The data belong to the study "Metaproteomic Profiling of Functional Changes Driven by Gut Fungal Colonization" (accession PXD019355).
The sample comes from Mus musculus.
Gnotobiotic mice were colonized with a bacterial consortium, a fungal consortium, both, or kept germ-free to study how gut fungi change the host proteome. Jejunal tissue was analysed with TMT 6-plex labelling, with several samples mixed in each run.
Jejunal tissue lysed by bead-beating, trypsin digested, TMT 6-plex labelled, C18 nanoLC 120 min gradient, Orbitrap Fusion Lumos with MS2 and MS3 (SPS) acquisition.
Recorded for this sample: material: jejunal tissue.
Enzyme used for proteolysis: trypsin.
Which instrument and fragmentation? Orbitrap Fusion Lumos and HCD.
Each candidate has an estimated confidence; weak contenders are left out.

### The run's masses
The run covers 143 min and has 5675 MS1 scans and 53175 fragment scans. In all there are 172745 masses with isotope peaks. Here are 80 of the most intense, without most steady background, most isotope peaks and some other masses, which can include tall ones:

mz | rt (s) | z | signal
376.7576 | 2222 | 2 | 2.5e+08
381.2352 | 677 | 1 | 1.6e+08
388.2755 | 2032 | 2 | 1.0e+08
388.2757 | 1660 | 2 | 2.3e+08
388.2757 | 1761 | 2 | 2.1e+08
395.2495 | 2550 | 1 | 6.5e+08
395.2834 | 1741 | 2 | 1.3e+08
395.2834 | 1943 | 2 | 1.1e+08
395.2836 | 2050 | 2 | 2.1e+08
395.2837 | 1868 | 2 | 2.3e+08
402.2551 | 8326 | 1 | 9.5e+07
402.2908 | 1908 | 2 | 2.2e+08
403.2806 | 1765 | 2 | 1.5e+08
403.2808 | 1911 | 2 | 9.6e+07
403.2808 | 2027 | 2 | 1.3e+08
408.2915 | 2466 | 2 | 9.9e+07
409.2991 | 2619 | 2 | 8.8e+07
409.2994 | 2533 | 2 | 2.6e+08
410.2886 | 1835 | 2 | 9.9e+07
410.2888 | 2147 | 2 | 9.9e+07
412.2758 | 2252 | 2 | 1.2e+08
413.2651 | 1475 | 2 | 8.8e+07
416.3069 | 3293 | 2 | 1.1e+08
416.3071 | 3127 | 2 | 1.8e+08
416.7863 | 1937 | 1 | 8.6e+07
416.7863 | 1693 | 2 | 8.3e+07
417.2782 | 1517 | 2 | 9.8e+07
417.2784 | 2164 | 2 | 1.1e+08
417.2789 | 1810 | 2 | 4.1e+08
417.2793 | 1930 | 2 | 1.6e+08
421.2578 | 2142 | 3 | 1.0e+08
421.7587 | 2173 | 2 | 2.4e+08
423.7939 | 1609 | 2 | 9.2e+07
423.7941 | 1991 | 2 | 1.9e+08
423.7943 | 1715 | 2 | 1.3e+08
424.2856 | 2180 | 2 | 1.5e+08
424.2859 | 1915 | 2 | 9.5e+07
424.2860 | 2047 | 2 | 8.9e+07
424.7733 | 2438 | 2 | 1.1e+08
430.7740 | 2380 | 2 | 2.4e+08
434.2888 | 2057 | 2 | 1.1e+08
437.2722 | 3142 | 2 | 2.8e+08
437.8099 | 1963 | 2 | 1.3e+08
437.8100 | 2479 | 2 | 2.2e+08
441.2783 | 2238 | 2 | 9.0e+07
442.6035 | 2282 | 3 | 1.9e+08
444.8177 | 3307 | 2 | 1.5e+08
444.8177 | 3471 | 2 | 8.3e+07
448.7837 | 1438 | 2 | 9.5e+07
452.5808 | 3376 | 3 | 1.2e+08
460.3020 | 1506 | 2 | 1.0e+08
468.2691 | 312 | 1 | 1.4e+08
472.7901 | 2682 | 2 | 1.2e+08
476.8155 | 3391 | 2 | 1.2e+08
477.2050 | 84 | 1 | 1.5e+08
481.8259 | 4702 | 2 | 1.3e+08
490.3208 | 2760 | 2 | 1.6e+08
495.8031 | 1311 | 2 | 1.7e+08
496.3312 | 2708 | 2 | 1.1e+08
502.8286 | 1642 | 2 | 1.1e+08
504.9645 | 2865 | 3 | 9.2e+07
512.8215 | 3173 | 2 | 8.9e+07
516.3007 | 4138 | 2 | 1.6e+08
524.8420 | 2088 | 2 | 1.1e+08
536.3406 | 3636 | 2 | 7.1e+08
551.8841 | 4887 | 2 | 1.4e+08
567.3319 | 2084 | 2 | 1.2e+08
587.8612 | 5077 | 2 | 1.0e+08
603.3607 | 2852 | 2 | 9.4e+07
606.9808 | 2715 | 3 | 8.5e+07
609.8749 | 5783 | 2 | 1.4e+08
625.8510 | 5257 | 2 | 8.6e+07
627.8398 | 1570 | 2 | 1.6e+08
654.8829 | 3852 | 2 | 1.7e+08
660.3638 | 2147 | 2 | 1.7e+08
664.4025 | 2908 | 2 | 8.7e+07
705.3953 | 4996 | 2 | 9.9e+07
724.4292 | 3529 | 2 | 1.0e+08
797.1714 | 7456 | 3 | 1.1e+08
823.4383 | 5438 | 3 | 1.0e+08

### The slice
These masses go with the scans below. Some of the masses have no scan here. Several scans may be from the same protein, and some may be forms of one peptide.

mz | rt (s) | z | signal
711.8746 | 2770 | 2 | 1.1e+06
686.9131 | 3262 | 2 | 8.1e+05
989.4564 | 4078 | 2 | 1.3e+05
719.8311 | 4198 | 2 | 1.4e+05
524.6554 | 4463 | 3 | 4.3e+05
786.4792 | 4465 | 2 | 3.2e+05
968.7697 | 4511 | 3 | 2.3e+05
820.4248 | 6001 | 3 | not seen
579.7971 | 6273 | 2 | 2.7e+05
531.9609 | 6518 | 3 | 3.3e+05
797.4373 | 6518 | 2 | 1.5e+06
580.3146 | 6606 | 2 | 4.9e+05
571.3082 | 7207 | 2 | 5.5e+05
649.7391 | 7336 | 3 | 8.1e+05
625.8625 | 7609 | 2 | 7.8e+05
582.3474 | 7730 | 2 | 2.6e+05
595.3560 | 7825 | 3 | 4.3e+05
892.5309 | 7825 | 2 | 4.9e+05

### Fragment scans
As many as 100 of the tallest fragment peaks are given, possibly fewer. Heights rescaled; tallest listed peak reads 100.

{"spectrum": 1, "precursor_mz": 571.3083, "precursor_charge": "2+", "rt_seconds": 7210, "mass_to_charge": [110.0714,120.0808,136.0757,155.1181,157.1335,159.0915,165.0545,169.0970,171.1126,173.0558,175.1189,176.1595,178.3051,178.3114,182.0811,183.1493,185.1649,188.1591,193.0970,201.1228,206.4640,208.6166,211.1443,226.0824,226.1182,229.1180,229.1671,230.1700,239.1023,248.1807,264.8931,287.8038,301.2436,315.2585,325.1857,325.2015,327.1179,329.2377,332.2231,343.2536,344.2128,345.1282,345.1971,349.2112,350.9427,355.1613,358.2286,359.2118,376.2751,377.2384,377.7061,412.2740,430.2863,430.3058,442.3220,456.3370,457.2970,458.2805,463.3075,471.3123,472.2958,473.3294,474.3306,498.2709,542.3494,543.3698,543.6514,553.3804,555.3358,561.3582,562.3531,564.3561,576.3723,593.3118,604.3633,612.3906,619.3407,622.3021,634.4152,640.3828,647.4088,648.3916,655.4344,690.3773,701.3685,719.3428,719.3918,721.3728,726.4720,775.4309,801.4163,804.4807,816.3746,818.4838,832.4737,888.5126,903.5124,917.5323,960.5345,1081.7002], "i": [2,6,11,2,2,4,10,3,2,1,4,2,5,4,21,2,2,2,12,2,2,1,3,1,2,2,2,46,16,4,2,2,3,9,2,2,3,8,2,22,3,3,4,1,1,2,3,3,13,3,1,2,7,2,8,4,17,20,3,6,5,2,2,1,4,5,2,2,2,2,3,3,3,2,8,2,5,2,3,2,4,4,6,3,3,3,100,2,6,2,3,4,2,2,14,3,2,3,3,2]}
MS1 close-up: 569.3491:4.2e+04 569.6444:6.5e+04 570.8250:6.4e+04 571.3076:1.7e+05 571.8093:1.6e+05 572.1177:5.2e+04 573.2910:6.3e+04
Annotation: y1 (182.0811) | y2 (239.1023) | b1 (343.2536) | b2 (457.2970) | b3 (604.3633) | b4 (719.3918) | b5 (832.4737) | b6 (903.5124) | b7 (960.5345) | a1 (315.2585) | a3 (576.3723) | a5 (804.4807) | internal DI-CO (201.1228) | internal DI (229.1180) | Imm-F (120.0808) | Imm-Y (136.0757) | whole tag (230.1700)
Likeliest peptide: (tmt)-INFDIAGY
Reliability: 99%
Alternative assignments: none

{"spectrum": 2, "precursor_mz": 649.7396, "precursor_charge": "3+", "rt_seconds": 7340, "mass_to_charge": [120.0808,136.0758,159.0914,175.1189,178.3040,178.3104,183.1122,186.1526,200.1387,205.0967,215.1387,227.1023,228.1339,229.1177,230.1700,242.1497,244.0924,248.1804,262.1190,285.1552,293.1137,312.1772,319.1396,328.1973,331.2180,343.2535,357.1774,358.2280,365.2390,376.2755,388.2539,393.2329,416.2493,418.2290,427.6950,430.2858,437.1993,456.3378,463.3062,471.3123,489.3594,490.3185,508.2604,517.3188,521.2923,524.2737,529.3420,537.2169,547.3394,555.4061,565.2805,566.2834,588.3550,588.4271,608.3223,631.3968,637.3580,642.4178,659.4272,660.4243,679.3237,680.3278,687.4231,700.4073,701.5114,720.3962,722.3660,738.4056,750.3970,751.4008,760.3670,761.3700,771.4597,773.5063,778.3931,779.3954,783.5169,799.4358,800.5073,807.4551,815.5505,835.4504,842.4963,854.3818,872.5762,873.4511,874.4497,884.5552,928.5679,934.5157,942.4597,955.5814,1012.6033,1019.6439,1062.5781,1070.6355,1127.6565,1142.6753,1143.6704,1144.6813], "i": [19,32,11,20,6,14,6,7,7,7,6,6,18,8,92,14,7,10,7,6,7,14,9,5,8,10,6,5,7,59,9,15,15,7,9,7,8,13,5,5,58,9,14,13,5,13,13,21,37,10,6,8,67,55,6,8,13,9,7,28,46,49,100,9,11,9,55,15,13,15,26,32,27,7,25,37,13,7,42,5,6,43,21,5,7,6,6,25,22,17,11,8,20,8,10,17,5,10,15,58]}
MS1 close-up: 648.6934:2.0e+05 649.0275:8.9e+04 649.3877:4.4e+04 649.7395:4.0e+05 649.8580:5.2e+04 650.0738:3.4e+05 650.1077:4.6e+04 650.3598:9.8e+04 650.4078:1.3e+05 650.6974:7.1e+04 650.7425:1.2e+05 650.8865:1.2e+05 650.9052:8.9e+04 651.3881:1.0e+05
Annotation: y1 (376.2755) | y2 (489.3594) | y3 (588.4271) | y4 (701.5114) | y5 (815.5505) | y6 (872.5762) | y7 (1019.6439) | b1 (331.2180) | b2 (430.2858) | b3 (517.3188) | b4 (588.3550) | b5 (687.4231) | b6 (800.5073) | b7 (928.5679) | a5 (659.4272) | internal GNI (285.1552) | internal FGN (319.1396) | Imm-F (120.0808) | whole tag (230.1700)
Likeliest peptide: (tmt)-TVSAVLQFGNIVLK(tmt)
Reliability: 99%
Alternative assignments: none

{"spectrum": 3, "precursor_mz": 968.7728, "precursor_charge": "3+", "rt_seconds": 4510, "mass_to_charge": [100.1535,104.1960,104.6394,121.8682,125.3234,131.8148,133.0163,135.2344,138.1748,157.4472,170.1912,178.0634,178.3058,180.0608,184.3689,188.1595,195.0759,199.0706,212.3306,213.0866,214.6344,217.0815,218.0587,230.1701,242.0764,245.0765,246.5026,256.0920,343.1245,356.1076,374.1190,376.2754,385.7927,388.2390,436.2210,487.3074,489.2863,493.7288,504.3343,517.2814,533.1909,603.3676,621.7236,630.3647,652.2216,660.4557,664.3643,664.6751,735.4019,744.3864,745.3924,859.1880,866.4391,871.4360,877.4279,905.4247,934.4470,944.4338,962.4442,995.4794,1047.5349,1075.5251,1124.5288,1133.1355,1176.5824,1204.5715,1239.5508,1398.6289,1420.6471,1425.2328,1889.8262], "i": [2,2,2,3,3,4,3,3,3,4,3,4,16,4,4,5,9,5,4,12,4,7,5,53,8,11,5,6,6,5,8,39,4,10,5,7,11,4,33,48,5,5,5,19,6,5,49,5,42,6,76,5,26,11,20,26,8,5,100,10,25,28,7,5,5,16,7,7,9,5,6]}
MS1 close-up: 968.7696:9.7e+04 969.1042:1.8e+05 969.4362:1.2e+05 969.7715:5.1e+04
Annotation: y1 (376.2754) | y2 (504.3343) | y3 (664.3643) | y4 (735.4019) | y5 (866.4391) | y6 (995.4794) | y7 (1124.5288) | y8 (1239.5508) | b2 (388.2390) | b3 (517.2814) | b4 (630.3647) | b5 (745.3924) | b6 (905.4247) | b7 (962.4442) | b8 (1075.5251) | b9 (1204.5715) | b11 (1420.6471) | y2-NH3 (487.3074) | b7-H2O (944.4338) | a3 (489.2863) | a6 (877.4279) | a7 (934.4470) | a8 (1047.5349) | a9 (1176.5824) | internal TD-H2O (199.0706) | internal TD (217.0815) | internal C(cam)G (218.0587) | internal DE (245.0765) | internal DEE-H2O (356.1076) | internal DEE (374.1190) | whole tag (230.1701)
Likeliest peptide: (tmt)-GTELDC(cam)GIETDSGTDEEMAC(cam)QK(tmt)
Reliability: 99%
Alternative assignments: none

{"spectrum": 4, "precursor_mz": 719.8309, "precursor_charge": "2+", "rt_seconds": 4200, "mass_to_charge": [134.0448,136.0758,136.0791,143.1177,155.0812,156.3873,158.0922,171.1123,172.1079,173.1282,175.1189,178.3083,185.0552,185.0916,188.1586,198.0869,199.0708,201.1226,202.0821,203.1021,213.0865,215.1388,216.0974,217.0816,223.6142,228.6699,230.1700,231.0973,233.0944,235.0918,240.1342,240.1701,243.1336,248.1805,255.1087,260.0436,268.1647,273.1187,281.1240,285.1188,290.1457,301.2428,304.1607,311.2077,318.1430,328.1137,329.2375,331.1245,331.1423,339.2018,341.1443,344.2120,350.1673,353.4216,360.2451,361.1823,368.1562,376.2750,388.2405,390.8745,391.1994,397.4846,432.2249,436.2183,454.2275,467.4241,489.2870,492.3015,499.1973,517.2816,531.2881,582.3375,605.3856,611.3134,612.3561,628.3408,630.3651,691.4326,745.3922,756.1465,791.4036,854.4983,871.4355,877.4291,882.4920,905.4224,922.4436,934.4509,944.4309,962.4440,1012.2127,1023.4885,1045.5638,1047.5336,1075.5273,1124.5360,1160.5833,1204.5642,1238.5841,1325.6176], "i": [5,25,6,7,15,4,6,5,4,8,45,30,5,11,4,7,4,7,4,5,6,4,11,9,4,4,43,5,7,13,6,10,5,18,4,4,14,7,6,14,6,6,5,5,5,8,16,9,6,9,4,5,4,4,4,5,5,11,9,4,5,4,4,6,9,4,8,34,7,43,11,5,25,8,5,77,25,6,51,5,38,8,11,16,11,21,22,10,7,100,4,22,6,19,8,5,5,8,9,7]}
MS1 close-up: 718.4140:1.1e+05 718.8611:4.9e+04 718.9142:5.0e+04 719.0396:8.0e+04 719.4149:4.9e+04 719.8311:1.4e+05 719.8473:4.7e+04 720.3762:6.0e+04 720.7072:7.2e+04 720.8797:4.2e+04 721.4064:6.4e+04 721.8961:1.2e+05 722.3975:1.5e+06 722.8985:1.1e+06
Against scan 3, this peptide measures about 1465.65 Da lighter. Recurring here: scan 3's b2, b3, b4, b5, b6, b7, b8 and b9.
Annotation: y1 (134.0448) | y2 (235.0918) | b2 (388.2405) | b3 (517.2816) | b4 (630.3651) | b5 (745.3922) | b6 (905.4224) | b7 (962.4440) | b8 (1075.5273) | b9 (1204.5642) | y2-H2O (217.0816) | b4-H2O (612.3561) | b7-H2O (944.4309) | a2 (360.2451) | a3 (489.2870) | a6 (877.4291) | a7 (934.4509) | a8 (1047.5336) | internal C(cam)GI (331.1423) | whole tag (230.1700)
Likeliest peptide: (tmt)-GTELDC(cam)GIETD
Reliability: 99%
Alternative assignments: none

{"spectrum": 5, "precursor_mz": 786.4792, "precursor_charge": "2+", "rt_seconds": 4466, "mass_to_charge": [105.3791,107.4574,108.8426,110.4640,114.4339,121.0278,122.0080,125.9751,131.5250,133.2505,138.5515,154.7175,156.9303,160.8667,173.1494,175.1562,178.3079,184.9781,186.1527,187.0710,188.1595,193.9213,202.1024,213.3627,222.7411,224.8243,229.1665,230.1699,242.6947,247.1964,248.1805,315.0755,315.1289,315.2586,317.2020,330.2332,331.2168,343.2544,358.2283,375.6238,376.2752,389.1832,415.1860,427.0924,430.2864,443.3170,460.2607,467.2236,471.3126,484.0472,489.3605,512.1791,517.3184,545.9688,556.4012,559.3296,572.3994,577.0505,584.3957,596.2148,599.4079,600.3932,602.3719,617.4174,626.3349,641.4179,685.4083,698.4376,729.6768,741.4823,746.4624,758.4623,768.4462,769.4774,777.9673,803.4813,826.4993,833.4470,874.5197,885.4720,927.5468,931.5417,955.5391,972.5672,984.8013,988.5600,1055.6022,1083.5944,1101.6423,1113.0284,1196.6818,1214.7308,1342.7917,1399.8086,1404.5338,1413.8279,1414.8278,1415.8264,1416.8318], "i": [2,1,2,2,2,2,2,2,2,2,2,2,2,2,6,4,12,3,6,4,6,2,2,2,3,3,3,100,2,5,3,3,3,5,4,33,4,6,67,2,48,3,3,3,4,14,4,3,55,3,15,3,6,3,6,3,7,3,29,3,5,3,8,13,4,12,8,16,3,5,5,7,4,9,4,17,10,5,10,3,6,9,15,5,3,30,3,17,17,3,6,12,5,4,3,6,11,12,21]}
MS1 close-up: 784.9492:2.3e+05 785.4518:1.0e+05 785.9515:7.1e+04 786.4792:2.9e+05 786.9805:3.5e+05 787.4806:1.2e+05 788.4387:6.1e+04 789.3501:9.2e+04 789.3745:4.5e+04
Annotation: y1 (376.2752) | y2 (489.3605) | y3 (617.4174) | y4 (746.4624) | y5 (803.4813) | y6 (874.5197) | y7 (931.5417) | y8 (988.5600) | y9 (1101.6423) | y10 (1214.7308) | b1 (358.2283) | b2 (471.3126) | b3 (584.3957) | b4 (641.4179) | b5 (698.4376) | b6 (769.4774) | b7 (826.4993) | b8 (955.5391) | b9 (1083.5944) | b10 (1196.6818) | y3-H2O (599.4079) | y3-NH3 (600.3932) | a1 (330.2332) | a2 (443.3170) | a3 (556.4012) | a6 (741.4823) | a8 (927.5468) | a9 (1055.6022) | parent-NH3^2+ (777.9673) | internal GE (187.0710) | internal GEQ (315.1289) | whole tag (230.1699)
Likeliest peptide: (tmt)-QLLGGAGEQLK(tmt)
Reliability: 99%
Alternative assignments: none

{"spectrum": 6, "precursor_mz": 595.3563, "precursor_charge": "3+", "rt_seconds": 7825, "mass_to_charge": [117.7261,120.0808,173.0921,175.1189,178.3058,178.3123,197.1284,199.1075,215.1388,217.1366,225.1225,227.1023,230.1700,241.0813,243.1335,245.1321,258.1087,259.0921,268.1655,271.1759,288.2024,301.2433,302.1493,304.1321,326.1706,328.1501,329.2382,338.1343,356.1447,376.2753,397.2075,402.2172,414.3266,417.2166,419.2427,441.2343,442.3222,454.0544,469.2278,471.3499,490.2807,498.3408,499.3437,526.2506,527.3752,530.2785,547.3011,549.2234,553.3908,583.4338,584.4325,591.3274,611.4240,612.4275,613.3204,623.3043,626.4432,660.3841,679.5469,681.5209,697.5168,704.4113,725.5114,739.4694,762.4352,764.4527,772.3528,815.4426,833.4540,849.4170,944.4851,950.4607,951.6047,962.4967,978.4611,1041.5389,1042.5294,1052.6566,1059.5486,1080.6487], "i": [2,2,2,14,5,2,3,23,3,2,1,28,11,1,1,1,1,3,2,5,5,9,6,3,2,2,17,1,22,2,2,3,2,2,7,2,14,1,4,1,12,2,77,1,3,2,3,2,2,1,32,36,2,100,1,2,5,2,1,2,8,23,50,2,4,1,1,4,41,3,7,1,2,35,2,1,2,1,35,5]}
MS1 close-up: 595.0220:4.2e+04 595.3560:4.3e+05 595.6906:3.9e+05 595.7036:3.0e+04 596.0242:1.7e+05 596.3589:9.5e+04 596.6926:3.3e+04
Annotation: y1 (175.1189) | y2 (288.2024) | y3 (419.2427) | y4 (490.2807) | y5 (591.3274) | y6 (704.4113) | y7 (833.4540) | y8 (962.4967) | y9 (1059.5486) | y9^2+ (530.2785) | b1 (329.2382) | b2 (442.3222) | b3 (499.3437) | b4 (612.4275) | b5 (725.5114) | b7 (951.6047) | b8 (1080.6487) | y2-NH3 (271.1759) | y3-NH3 (402.2172) | y7-H2O (815.4426) | y8-H2O (944.4851) | y9-H2O (1041.5389) | y9-NH3 (1042.5294) | a1 (301.2433) | a2 (414.3266) | a3 (471.3499) | a4 (584.4325) | a5 (697.5168) | a8 (1052.6566) | internal TA (173.0921) | internal IT-H2O (197.1284) | internal PE-CO (199.1075) | internal IT (215.1388) | internal ML-CO (217.1366) | internal EI-H2O (225.1225) | internal PE (227.1023) | internal EE-H2O (241.0813) | internal EI (243.1335) | internal ML (245.1321) | internal EE (259.0921) | internal TAM (304.1321) | internal PEE-H2O (338.1343) | internal PEE (356.1447) | internal ITAM (417.2166) | internal LPEE (469.2278) | whole tag (230.1700)
Likeliest peptide: (tmt)-VLGLLPEEITAMLR
Reliability: 99%
Alternative assignments: none

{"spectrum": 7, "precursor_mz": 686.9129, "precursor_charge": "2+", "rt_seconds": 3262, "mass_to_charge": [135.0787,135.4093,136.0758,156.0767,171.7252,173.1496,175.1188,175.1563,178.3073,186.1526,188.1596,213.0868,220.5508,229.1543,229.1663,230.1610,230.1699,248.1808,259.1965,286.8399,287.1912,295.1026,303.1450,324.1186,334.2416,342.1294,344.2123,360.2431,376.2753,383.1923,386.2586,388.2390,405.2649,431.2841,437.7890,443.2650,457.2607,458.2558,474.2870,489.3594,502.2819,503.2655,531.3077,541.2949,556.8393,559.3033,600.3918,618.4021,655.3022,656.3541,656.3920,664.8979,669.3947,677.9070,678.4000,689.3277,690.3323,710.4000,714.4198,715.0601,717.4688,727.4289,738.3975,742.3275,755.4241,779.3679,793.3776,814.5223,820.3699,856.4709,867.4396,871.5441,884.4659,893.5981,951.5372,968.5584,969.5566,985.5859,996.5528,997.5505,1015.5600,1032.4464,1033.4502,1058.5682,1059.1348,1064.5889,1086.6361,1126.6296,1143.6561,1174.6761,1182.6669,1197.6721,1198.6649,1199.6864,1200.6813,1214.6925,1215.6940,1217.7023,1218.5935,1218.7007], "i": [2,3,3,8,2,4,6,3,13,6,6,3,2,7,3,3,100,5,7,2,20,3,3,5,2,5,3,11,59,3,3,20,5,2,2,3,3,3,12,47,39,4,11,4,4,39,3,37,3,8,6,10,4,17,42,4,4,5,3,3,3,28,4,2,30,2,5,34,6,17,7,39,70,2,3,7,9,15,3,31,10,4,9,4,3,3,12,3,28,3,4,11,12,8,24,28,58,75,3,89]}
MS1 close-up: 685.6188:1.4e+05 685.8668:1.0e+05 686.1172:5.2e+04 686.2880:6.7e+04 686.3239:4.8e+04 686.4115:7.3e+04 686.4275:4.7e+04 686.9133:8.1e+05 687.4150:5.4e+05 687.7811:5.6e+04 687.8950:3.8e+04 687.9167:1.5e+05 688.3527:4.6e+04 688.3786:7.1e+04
Annotation: y1 (376.2753) | y2 (489.3594) | y3 (618.4021) | y4 (717.4688) | y5 (814.5223) | y6 (871.5441) | y7 (985.5859) | y8 (1086.6361) | b1 (287.1912) | b2 (388.2390) | b3 (502.2819) | b4 (559.3033) | b5 (656.3541) | b6 (755.4241) | b7 (884.4659) | b8 (997.5505) | y3-H2O (600.3918) | y7-NH3 (968.5584) | b4-H2O (541.2949) | b6-NH3 (738.3975) | b7-NH3 (867.4396) | a1 (259.1965) | a2 (360.2431) | a3 (474.2870) | a4 (531.3077) | a6 (727.4289) | a7 (856.4709) | a8 (969.5566) | parent-H2O^2+ (677.9070) | parent-NH3^2+ (678.4000) | internal GPVE (383.1923) | whole tag (230.1699)
Likeliest peptide: (tmt)-GTNGPVELK(tmt)
Reliability: 99%
Alternative assignments: none

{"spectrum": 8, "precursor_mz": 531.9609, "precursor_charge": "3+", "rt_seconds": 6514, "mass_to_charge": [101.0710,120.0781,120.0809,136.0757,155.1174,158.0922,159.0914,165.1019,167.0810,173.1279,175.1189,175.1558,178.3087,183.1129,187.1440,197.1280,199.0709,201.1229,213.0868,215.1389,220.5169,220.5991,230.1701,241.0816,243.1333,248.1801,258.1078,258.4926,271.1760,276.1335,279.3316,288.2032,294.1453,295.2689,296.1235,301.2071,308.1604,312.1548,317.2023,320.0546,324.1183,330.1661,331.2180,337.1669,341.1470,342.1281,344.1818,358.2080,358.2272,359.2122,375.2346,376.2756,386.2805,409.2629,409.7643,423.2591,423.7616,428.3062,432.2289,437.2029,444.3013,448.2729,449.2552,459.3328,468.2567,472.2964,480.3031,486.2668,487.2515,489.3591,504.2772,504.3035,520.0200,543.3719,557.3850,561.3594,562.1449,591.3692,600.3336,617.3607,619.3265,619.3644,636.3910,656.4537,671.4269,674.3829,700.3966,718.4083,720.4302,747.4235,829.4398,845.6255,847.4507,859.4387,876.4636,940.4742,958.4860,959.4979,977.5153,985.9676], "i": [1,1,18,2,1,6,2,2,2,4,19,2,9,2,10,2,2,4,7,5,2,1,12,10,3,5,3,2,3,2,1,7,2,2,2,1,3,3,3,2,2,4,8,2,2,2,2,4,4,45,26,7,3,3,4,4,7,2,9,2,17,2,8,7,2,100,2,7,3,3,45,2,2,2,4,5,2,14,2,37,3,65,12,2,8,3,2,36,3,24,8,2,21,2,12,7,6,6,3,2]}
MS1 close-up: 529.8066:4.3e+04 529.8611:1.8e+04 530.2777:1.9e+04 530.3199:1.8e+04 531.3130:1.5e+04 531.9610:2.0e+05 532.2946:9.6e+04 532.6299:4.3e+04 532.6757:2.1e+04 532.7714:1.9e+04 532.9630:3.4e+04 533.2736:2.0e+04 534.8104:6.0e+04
Annotation: y1 (175.1189) | y2 (288.2032) | y3 (375.2346) | y4 (504.2772) | y5 (617.3607) | y6 (718.4083) | y7 (847.4507) | b1 (359.2122) | b2 (472.2964) | b3 (619.3644) | b4 (747.4235) | b5 (876.4636) | b6 (977.5153) | y1-NH3 (158.0922) | y2-NH3 (271.1760) | y3-NH3 (358.2080) | y4-H2O (486.2668) | y4-NH3 (487.2515) | y5-NH3 (600.3336) | y6-H2O (700.3966) | y7-H2O (829.4398) | y8-NH3 (958.4860) | b5-NH3 (859.4387) | b6-H2O (959.4979) | a1 (331.2180) | a2 (444.3013) | a3 (591.3692) | internal SL-CO (173.1279) | internal SL-H2O (183.1129) | internal TL-CO (187.1440) | internal TL-H2O (197.1280) | internal SL (201.1229) | internal TL (215.1389) | internal LE (243.1333) | internal QE (258.1078) | internal FQ (276.1335) | internal LES-H2O (312.1548) | internal LES (330.1661) | internal ETL (344.1818) | Imm-Q (101.0710) | Imm-F (120.0809) | whole tag (230.1701)
Likeliest peptide: (tmt)-ELFQETLESLR
Reliability: 99%
Alternative assignments: none

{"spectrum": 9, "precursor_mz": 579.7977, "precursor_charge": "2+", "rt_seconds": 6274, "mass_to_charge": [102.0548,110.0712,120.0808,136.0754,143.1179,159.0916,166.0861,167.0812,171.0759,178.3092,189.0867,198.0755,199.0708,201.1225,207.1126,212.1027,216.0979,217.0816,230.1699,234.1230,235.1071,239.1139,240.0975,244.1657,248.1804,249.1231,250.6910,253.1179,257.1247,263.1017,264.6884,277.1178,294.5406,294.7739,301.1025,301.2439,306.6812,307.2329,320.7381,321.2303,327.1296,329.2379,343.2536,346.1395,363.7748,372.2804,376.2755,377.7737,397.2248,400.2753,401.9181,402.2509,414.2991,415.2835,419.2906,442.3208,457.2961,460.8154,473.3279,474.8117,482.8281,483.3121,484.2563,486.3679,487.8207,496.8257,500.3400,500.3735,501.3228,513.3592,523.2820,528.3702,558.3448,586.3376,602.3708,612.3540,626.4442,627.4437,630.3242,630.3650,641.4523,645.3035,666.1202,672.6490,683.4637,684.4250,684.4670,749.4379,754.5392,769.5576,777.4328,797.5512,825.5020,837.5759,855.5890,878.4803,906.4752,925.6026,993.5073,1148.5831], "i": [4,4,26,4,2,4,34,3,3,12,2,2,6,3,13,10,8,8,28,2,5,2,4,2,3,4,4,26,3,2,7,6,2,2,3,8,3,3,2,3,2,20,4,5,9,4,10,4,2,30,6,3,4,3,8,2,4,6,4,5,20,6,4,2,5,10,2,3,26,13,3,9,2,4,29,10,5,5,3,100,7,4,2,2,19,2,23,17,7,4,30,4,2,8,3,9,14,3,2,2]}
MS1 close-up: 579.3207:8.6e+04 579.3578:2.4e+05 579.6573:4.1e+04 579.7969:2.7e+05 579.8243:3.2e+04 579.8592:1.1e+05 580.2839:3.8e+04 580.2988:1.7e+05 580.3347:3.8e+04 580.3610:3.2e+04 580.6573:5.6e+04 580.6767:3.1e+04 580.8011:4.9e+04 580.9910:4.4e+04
Annotation: y1 (166.0861) | y2 (253.1179) | b1 (329.2379) | b2 (400.2753) | b3 (501.3228) | b4 (630.3650) | b5 (777.4328) | b6 (906.4752) | b7 (993.5073) | y2-H2O (235.1071) | b3-H2O (483.3121) | b4-H2O (612.3540) | a1 (301.2439) | a2 (372.2804) | a3 (473.3279) | a4 (602.3708) | a5 (749.4379) | a6 (878.4803) | internal ES-CO (189.0867) | internal ES-H2O (199.0708) | internal ES (217.0816) | internal EF-CO (249.1231) | internal EF (277.1178) | Imm-E (102.0548) | Imm-F (120.0808) | whole tag (230.1699)
Likeliest peptide: (tmt)-VATEFESF
Reliability: 99%
Alternative assignments: none

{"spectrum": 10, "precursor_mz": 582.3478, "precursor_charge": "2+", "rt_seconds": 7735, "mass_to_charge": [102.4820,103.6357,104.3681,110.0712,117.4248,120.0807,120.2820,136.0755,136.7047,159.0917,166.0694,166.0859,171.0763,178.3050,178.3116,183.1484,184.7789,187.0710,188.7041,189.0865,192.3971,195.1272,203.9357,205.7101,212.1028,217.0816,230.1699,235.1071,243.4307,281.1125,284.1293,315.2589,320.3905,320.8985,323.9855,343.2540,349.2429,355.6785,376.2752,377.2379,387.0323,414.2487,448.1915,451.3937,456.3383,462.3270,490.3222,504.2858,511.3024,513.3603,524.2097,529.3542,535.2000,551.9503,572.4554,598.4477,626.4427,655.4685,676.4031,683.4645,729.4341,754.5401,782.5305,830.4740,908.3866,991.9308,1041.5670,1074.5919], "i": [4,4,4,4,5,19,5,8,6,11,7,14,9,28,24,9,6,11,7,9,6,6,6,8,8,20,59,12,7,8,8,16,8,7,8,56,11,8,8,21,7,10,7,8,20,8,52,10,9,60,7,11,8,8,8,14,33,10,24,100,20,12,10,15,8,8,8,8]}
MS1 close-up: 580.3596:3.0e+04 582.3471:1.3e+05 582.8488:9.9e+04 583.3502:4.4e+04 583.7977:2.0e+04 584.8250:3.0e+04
Annotation: y1 (166.0859) | y2 (281.1125) | b1 (343.2540) | b2 (456.3383) | b3 (513.3603) | b4 (626.4427) | b5 (683.4645) | b6 (782.5305) | a1 (315.2589) | a4 (598.4477) | a5 (655.4685) | a6 (754.5401) | Imm-F (120.0807) | whole tag (230.1699)
Likeliest peptide: (tmt)-LLGLGVTDF
Reliability: 99%
Alternative assignments: none

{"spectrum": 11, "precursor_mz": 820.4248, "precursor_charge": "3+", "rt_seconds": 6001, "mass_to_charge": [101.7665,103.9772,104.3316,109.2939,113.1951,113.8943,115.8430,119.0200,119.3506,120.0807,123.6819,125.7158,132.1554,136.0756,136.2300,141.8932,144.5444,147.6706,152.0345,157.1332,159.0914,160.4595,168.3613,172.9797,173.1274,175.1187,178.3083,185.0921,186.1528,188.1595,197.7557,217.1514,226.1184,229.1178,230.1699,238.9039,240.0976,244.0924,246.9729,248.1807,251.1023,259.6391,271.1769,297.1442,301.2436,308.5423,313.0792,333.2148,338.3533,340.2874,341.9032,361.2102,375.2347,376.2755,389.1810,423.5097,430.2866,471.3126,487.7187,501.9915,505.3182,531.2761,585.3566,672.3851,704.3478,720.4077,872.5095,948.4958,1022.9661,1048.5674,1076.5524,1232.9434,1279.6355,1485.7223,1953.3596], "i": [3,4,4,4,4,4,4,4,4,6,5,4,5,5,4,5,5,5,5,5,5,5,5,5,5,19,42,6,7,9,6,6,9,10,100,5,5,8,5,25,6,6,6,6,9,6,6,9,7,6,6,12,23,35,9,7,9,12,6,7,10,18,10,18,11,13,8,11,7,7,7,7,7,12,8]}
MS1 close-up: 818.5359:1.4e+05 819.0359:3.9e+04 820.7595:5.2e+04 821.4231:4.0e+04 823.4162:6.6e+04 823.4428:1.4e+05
Annotation: y1 (376.2755) | y2 (505.3182) | y4 (720.4077) | b2 (471.3126) | b3 (585.3566) | b4 (672.3851) | b6 (948.4958) | b7 (1076.5524) | a7 (1048.5674) | Imm-F (120.0807) | Imm-Y (136.0756) | whole tag (230.1699)
Likeliest peptide: (tmt)-QLNSFEQLC(cam)INYTNEK(tmt)
Reliability: 99%
Alternative assignments: none

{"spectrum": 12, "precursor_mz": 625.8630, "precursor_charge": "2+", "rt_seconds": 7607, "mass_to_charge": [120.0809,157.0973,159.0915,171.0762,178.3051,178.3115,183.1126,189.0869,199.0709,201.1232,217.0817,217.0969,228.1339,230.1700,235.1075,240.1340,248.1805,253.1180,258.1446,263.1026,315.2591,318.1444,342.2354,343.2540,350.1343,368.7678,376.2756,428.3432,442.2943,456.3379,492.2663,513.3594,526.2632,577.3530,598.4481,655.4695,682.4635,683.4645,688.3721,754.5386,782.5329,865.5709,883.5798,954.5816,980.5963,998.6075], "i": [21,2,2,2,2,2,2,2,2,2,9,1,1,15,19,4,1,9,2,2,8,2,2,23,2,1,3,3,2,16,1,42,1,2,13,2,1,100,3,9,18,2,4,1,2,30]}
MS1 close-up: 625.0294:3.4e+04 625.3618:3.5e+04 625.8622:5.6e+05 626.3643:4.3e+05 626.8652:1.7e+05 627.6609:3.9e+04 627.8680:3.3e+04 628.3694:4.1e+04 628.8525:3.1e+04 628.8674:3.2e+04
Compared with scan 10, the neutral mass is about 87.03 Da heavier. Recurring here: scan 10's b1, b2, b3, b5 and b6. Shifted by that mass: that scan's y1 to 253.1180 (y2 here).
Annotation: y2 (253.1180) | b1 (343.2540) | b2 (456.3379) | b3 (513.3594) | b5 (683.4645) | b6 (782.5329) | b7 (883.5798) | b8 (998.6075) | y2-H2O (235.1075) | y3-H2O (350.1343) | b7-H2O (865.5709) | b8-H2O (980.5963) | a1 (315.2591) | a2 (428.3432) | a5 (655.4695) | a6 (754.5386) | internal GV (157.0973) | internal VT-H2O (183.1126) | internal TD-CO (189.0869) | internal TD-H2O (199.0709) | internal VT (201.1232) | internal TD (217.0817) | internal GLG (228.1339) | internal GVT-H2O (240.1340) | internal GVT (258.1446) | internal DF (263.1026) | Imm-F (120.0809) | whole tag (230.1700)
Likeliest peptide: (tmt)-LLGLGVTDFS
Reliability: 99%
Alternative assignments: none

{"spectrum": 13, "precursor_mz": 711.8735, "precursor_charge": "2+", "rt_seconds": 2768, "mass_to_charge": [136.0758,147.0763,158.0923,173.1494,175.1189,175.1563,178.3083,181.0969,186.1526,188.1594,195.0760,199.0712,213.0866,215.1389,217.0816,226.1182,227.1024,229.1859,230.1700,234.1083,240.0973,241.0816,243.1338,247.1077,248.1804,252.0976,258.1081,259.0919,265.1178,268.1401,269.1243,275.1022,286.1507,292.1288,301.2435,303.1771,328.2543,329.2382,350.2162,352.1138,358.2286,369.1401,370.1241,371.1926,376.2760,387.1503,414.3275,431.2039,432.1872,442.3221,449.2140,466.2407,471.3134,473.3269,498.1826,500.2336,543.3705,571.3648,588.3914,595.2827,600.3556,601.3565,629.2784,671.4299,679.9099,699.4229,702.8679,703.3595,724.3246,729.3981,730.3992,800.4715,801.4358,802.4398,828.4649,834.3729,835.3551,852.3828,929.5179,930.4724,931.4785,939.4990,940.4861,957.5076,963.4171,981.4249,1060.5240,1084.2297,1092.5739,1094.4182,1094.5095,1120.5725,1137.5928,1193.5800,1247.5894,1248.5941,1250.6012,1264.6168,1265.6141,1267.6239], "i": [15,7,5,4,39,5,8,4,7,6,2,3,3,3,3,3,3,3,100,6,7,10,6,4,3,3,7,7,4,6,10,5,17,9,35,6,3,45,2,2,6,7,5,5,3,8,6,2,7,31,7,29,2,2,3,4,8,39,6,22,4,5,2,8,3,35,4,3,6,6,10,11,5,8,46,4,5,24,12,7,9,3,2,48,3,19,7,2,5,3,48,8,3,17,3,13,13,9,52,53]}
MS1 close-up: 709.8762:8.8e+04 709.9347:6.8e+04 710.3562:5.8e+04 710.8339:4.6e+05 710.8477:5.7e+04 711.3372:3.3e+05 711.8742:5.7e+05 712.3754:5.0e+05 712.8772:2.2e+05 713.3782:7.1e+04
Annotation: y1 (175.1189) | y2 (303.1771) | y3 (466.2407) | y4 (595.2827) | y5 (724.3246) | y6 (852.3828) | y7 (981.4249) | y8 (1094.5095) | b1 (329.2382) | b2 (442.3221) | b3 (571.3648) | b4 (699.4229) | b5 (828.4649) | b6 (957.5076) | b7 (1120.5725) | y1-NH3 (158.0923) | y2-NH3 (286.1507) | y3-NH3 (449.2140) | y6-H2O (834.3729) | y6-NH3 (835.3551) | y7-H2O (963.4171) | b6-H2O (939.4990) | b6-NH3 (940.4861) | a1 (301.2435) | a2 (414.3275) | a3 (543.3705) | a4 (671.4299) | a5 (800.4715) | a6 (929.5179) | a7 (1092.5739) | parent-H2O^2+ (702.8679) | parent-NH3^2+ (703.3595) | internal LE-CO (215.1389) | internal EQ-H2O (240.0973) | internal EE-H2O (241.0816) | internal LE (243.1338) | internal EQ (258.1081) | internal EE (259.0919) | internal YQ (292.1288) | internal EQE-H2O (369.1401) | internal LEQ (371.1926) | internal EQE (387.1503) | internal LEQE (500.2336) | Imm-Y (136.0758) | whole tag (230.1700)
Likeliest peptide: (tmt)-VLEQEEYQR
Reliability: 99%
Alternative assignments: none

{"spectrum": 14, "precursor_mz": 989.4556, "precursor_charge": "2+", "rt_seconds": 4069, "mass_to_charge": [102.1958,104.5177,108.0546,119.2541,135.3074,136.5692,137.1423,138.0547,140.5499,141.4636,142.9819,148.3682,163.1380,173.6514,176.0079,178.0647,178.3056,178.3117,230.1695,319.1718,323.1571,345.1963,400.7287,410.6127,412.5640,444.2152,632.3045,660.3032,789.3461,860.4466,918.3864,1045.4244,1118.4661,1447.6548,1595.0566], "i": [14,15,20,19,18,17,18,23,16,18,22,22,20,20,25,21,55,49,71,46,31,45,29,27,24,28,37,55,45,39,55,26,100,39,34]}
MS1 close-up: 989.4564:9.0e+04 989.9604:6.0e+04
Annotation: y3 (319.1718) | y8 (860.4466) | y13 (1447.6548) | b1 (345.1963) | b4 (660.3032) | b5 (789.3461) | b6 (918.3864) | b8 (1118.4661) | a4 (632.3045) | whole tag (230.1695)
Likeliest peptide: (tmt)-DEGEEEAEVELAESGR
Reliability: 90%
Alternative assignments: none

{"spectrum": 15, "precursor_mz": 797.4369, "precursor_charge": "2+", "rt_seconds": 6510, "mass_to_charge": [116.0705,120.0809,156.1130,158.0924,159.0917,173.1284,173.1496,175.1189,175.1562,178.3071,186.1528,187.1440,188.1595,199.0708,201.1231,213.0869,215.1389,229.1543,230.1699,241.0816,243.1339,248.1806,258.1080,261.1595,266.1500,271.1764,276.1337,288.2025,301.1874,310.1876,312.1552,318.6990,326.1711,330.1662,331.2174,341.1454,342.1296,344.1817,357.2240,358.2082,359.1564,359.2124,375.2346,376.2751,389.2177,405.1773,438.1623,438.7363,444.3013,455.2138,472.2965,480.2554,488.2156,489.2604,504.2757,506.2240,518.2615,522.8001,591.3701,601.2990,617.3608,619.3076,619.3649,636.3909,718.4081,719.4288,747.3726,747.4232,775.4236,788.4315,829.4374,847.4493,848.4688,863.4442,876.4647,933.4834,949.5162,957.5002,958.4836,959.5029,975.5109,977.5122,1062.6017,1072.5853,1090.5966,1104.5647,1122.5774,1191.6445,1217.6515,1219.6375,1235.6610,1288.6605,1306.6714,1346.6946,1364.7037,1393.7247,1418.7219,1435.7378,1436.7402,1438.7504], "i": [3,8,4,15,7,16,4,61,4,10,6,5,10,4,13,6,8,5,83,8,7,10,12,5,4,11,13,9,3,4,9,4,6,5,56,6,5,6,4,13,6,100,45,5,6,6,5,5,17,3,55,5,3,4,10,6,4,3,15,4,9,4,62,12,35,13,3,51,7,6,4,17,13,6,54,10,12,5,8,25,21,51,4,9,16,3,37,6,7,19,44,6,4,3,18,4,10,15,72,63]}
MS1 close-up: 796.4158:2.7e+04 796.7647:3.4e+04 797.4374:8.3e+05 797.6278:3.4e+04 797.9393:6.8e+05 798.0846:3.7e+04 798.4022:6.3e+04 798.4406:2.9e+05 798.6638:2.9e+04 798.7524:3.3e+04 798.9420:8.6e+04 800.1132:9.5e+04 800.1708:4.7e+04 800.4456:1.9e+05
The same neutral mass as scan 8, at another charge and at about the same time. Shared peaks include scan 8's b6, y1, y2, y3, y4, y5, y6 and y7.
Annotation: y1 (175.1189) | y2 (288.2025) | y3 (375.2346) | y4 (504.2757) | y5 (617.3608) | y6 (718.4081) | y7 (847.4493) | y8 (975.5109) | y9 (1122.5774) | y10 (1235.6610) | b1 (359.2124) | b2 (472.2965) | b3 (619.3649) | b4 (747.4232) | b5 (876.4647) | b6 (977.5122) | b7 (1090.5966) | b8 (1219.6375) | b9 (1306.6714) | y1-NH3 (158.0924) | y2-NH3 (271.1764) | y3-H2O (357.2240) | y3-NH3 (358.2082) | y7-H2O (829.4374) | y8-H2O (957.5002) | y8-NH3 (958.4836) | y9-H2O (1104.5647) | y10-H2O (1217.6515) | b6-H2O (959.5029) | b7-H2O (1072.5853) | b9-H2O (1288.6605) | a1 (331.2174) | a2 (444.3013) | a3 (591.3701) | a4 (719.4288) | a5 (848.4688) | a6 (949.5162) | a7 (1062.6017) | a8 (1191.6445) | parent-H2O^2+ (788.4315) | internal SL-CO (173.1284) | internal TL-CO (187.1440) | internal SL (201.1231) | internal TL (215.1389) | internal LE (243.1339) | internal QE (258.1080) | internal LF (261.1595) | internal FQ (276.1337) | internal LES-H2O (312.1552) | internal ETL-H2O (326.1711) | internal LES (330.1662) | internal QET-H2O (341.1454) | internal ETL (344.1817) | internal QET (359.1564) | internal LFQ (389.2177) | internal FQE (405.1773) | internal FQET (506.2240) | internal LFQE (518.2615) | Imm-F (120.0809) | whole tag (230.1699)
Likeliest peptide: (tmt)-ELFQETLESLR
Reliability: 99%
Alternative assignments: none

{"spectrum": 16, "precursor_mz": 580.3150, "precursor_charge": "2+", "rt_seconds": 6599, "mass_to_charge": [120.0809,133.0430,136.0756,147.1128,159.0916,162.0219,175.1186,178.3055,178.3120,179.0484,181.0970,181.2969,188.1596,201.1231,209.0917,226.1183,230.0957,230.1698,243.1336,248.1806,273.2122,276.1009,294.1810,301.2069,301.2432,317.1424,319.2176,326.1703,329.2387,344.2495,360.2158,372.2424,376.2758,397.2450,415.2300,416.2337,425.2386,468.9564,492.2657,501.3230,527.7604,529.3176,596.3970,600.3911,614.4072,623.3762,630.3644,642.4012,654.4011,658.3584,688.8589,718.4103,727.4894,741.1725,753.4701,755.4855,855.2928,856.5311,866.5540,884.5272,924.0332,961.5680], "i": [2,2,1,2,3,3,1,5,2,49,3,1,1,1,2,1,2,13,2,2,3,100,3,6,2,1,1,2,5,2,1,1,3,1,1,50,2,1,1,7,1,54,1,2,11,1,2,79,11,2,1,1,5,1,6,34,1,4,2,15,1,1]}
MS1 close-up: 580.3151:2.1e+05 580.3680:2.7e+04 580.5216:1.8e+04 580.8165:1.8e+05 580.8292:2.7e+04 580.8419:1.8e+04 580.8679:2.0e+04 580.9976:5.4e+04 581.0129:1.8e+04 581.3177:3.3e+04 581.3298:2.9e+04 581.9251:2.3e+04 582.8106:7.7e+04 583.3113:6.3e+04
Annotation: y1 (179.0484) | y2 (276.1009) | b1 (301.2069) | b2 (416.2337) | b3 (529.3176) | b4 (642.4012) | b5 (755.4855) | b6 (884.5272) | a1 (273.2122) | a3 (501.3230) | a4 (614.4072) | a5 (727.4894) | a6 (856.5311) | internal LE (243.1336) | Imm-C(cam) (133.0430) | whole tag (230.1698)
Likeliest peptide: (tmt)-ADLLLEPC(cam)
Reliability: 99%
Alternative assignments: none

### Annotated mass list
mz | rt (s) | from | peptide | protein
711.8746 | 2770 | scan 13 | (tmt)-VLEQEEYQR | Myh14
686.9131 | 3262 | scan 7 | (tmt)-GTNGPVELK(tmt) | Casp3
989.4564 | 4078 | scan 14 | (tmt)-DEGEEEAEVELAESGR | Myh14
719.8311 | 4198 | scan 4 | (tmt)-GTELDC(cam)GIETD | Casp3
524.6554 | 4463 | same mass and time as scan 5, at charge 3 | (tmt)-QLLGGAGEQLK(tmt) | Myh14
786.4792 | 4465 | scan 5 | (tmt)-QLLGGAGEQLK(tmt) | Myh14
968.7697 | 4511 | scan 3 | (tmt)-GTELDC(cam)GIETDSGTDEEMAC(cam)QK(tmt) | Casp3
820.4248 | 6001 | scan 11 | (tmt)-QLNSFEQLC(cam)INYTNEK(tmt) | Myh14
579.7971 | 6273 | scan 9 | (tmt)-VATEFESF | Casp3
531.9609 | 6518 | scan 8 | (tmt)-ELFQETLESLR | Myh14
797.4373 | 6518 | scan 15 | (tmt)-ELFQETLESLR | Myh14
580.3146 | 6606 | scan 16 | (tmt)-ADLLLEPC(cam) | Myh14
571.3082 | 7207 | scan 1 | (tmt)-INFDIAGY | Myh14
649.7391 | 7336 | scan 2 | (tmt)-TVSAVLQFGNIVLK(tmt) | Myh14
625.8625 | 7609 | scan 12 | (tmt)-LLGLGVTDFS | Myh14
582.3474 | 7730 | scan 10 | (tmt)-LLGLGVTDF | Myh14
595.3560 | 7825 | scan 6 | (tmt)-VLGLLPEEITAMLR | Myh14
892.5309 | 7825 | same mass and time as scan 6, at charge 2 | (tmt)-VLGLLPEEITAMLR | Myh14

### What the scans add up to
- Scans 1, 2, 5, 6, 8, 10, 11, 12, 13, 14, 15 and 16: 11 peptides of Myosin-14 (Myh14, Q6URW6). These scans cover residues 68-83, 272-279, 310-328, 347-385, 407-416, 490-505 and 516-524 of its 2000 residues.
- Scans 3, 4, 7 and 9: 4 peptides of Caspase-3 (Casp3, P70677). These scans cover residues 129-137, 165-186 and 243-250 of its 277 residues.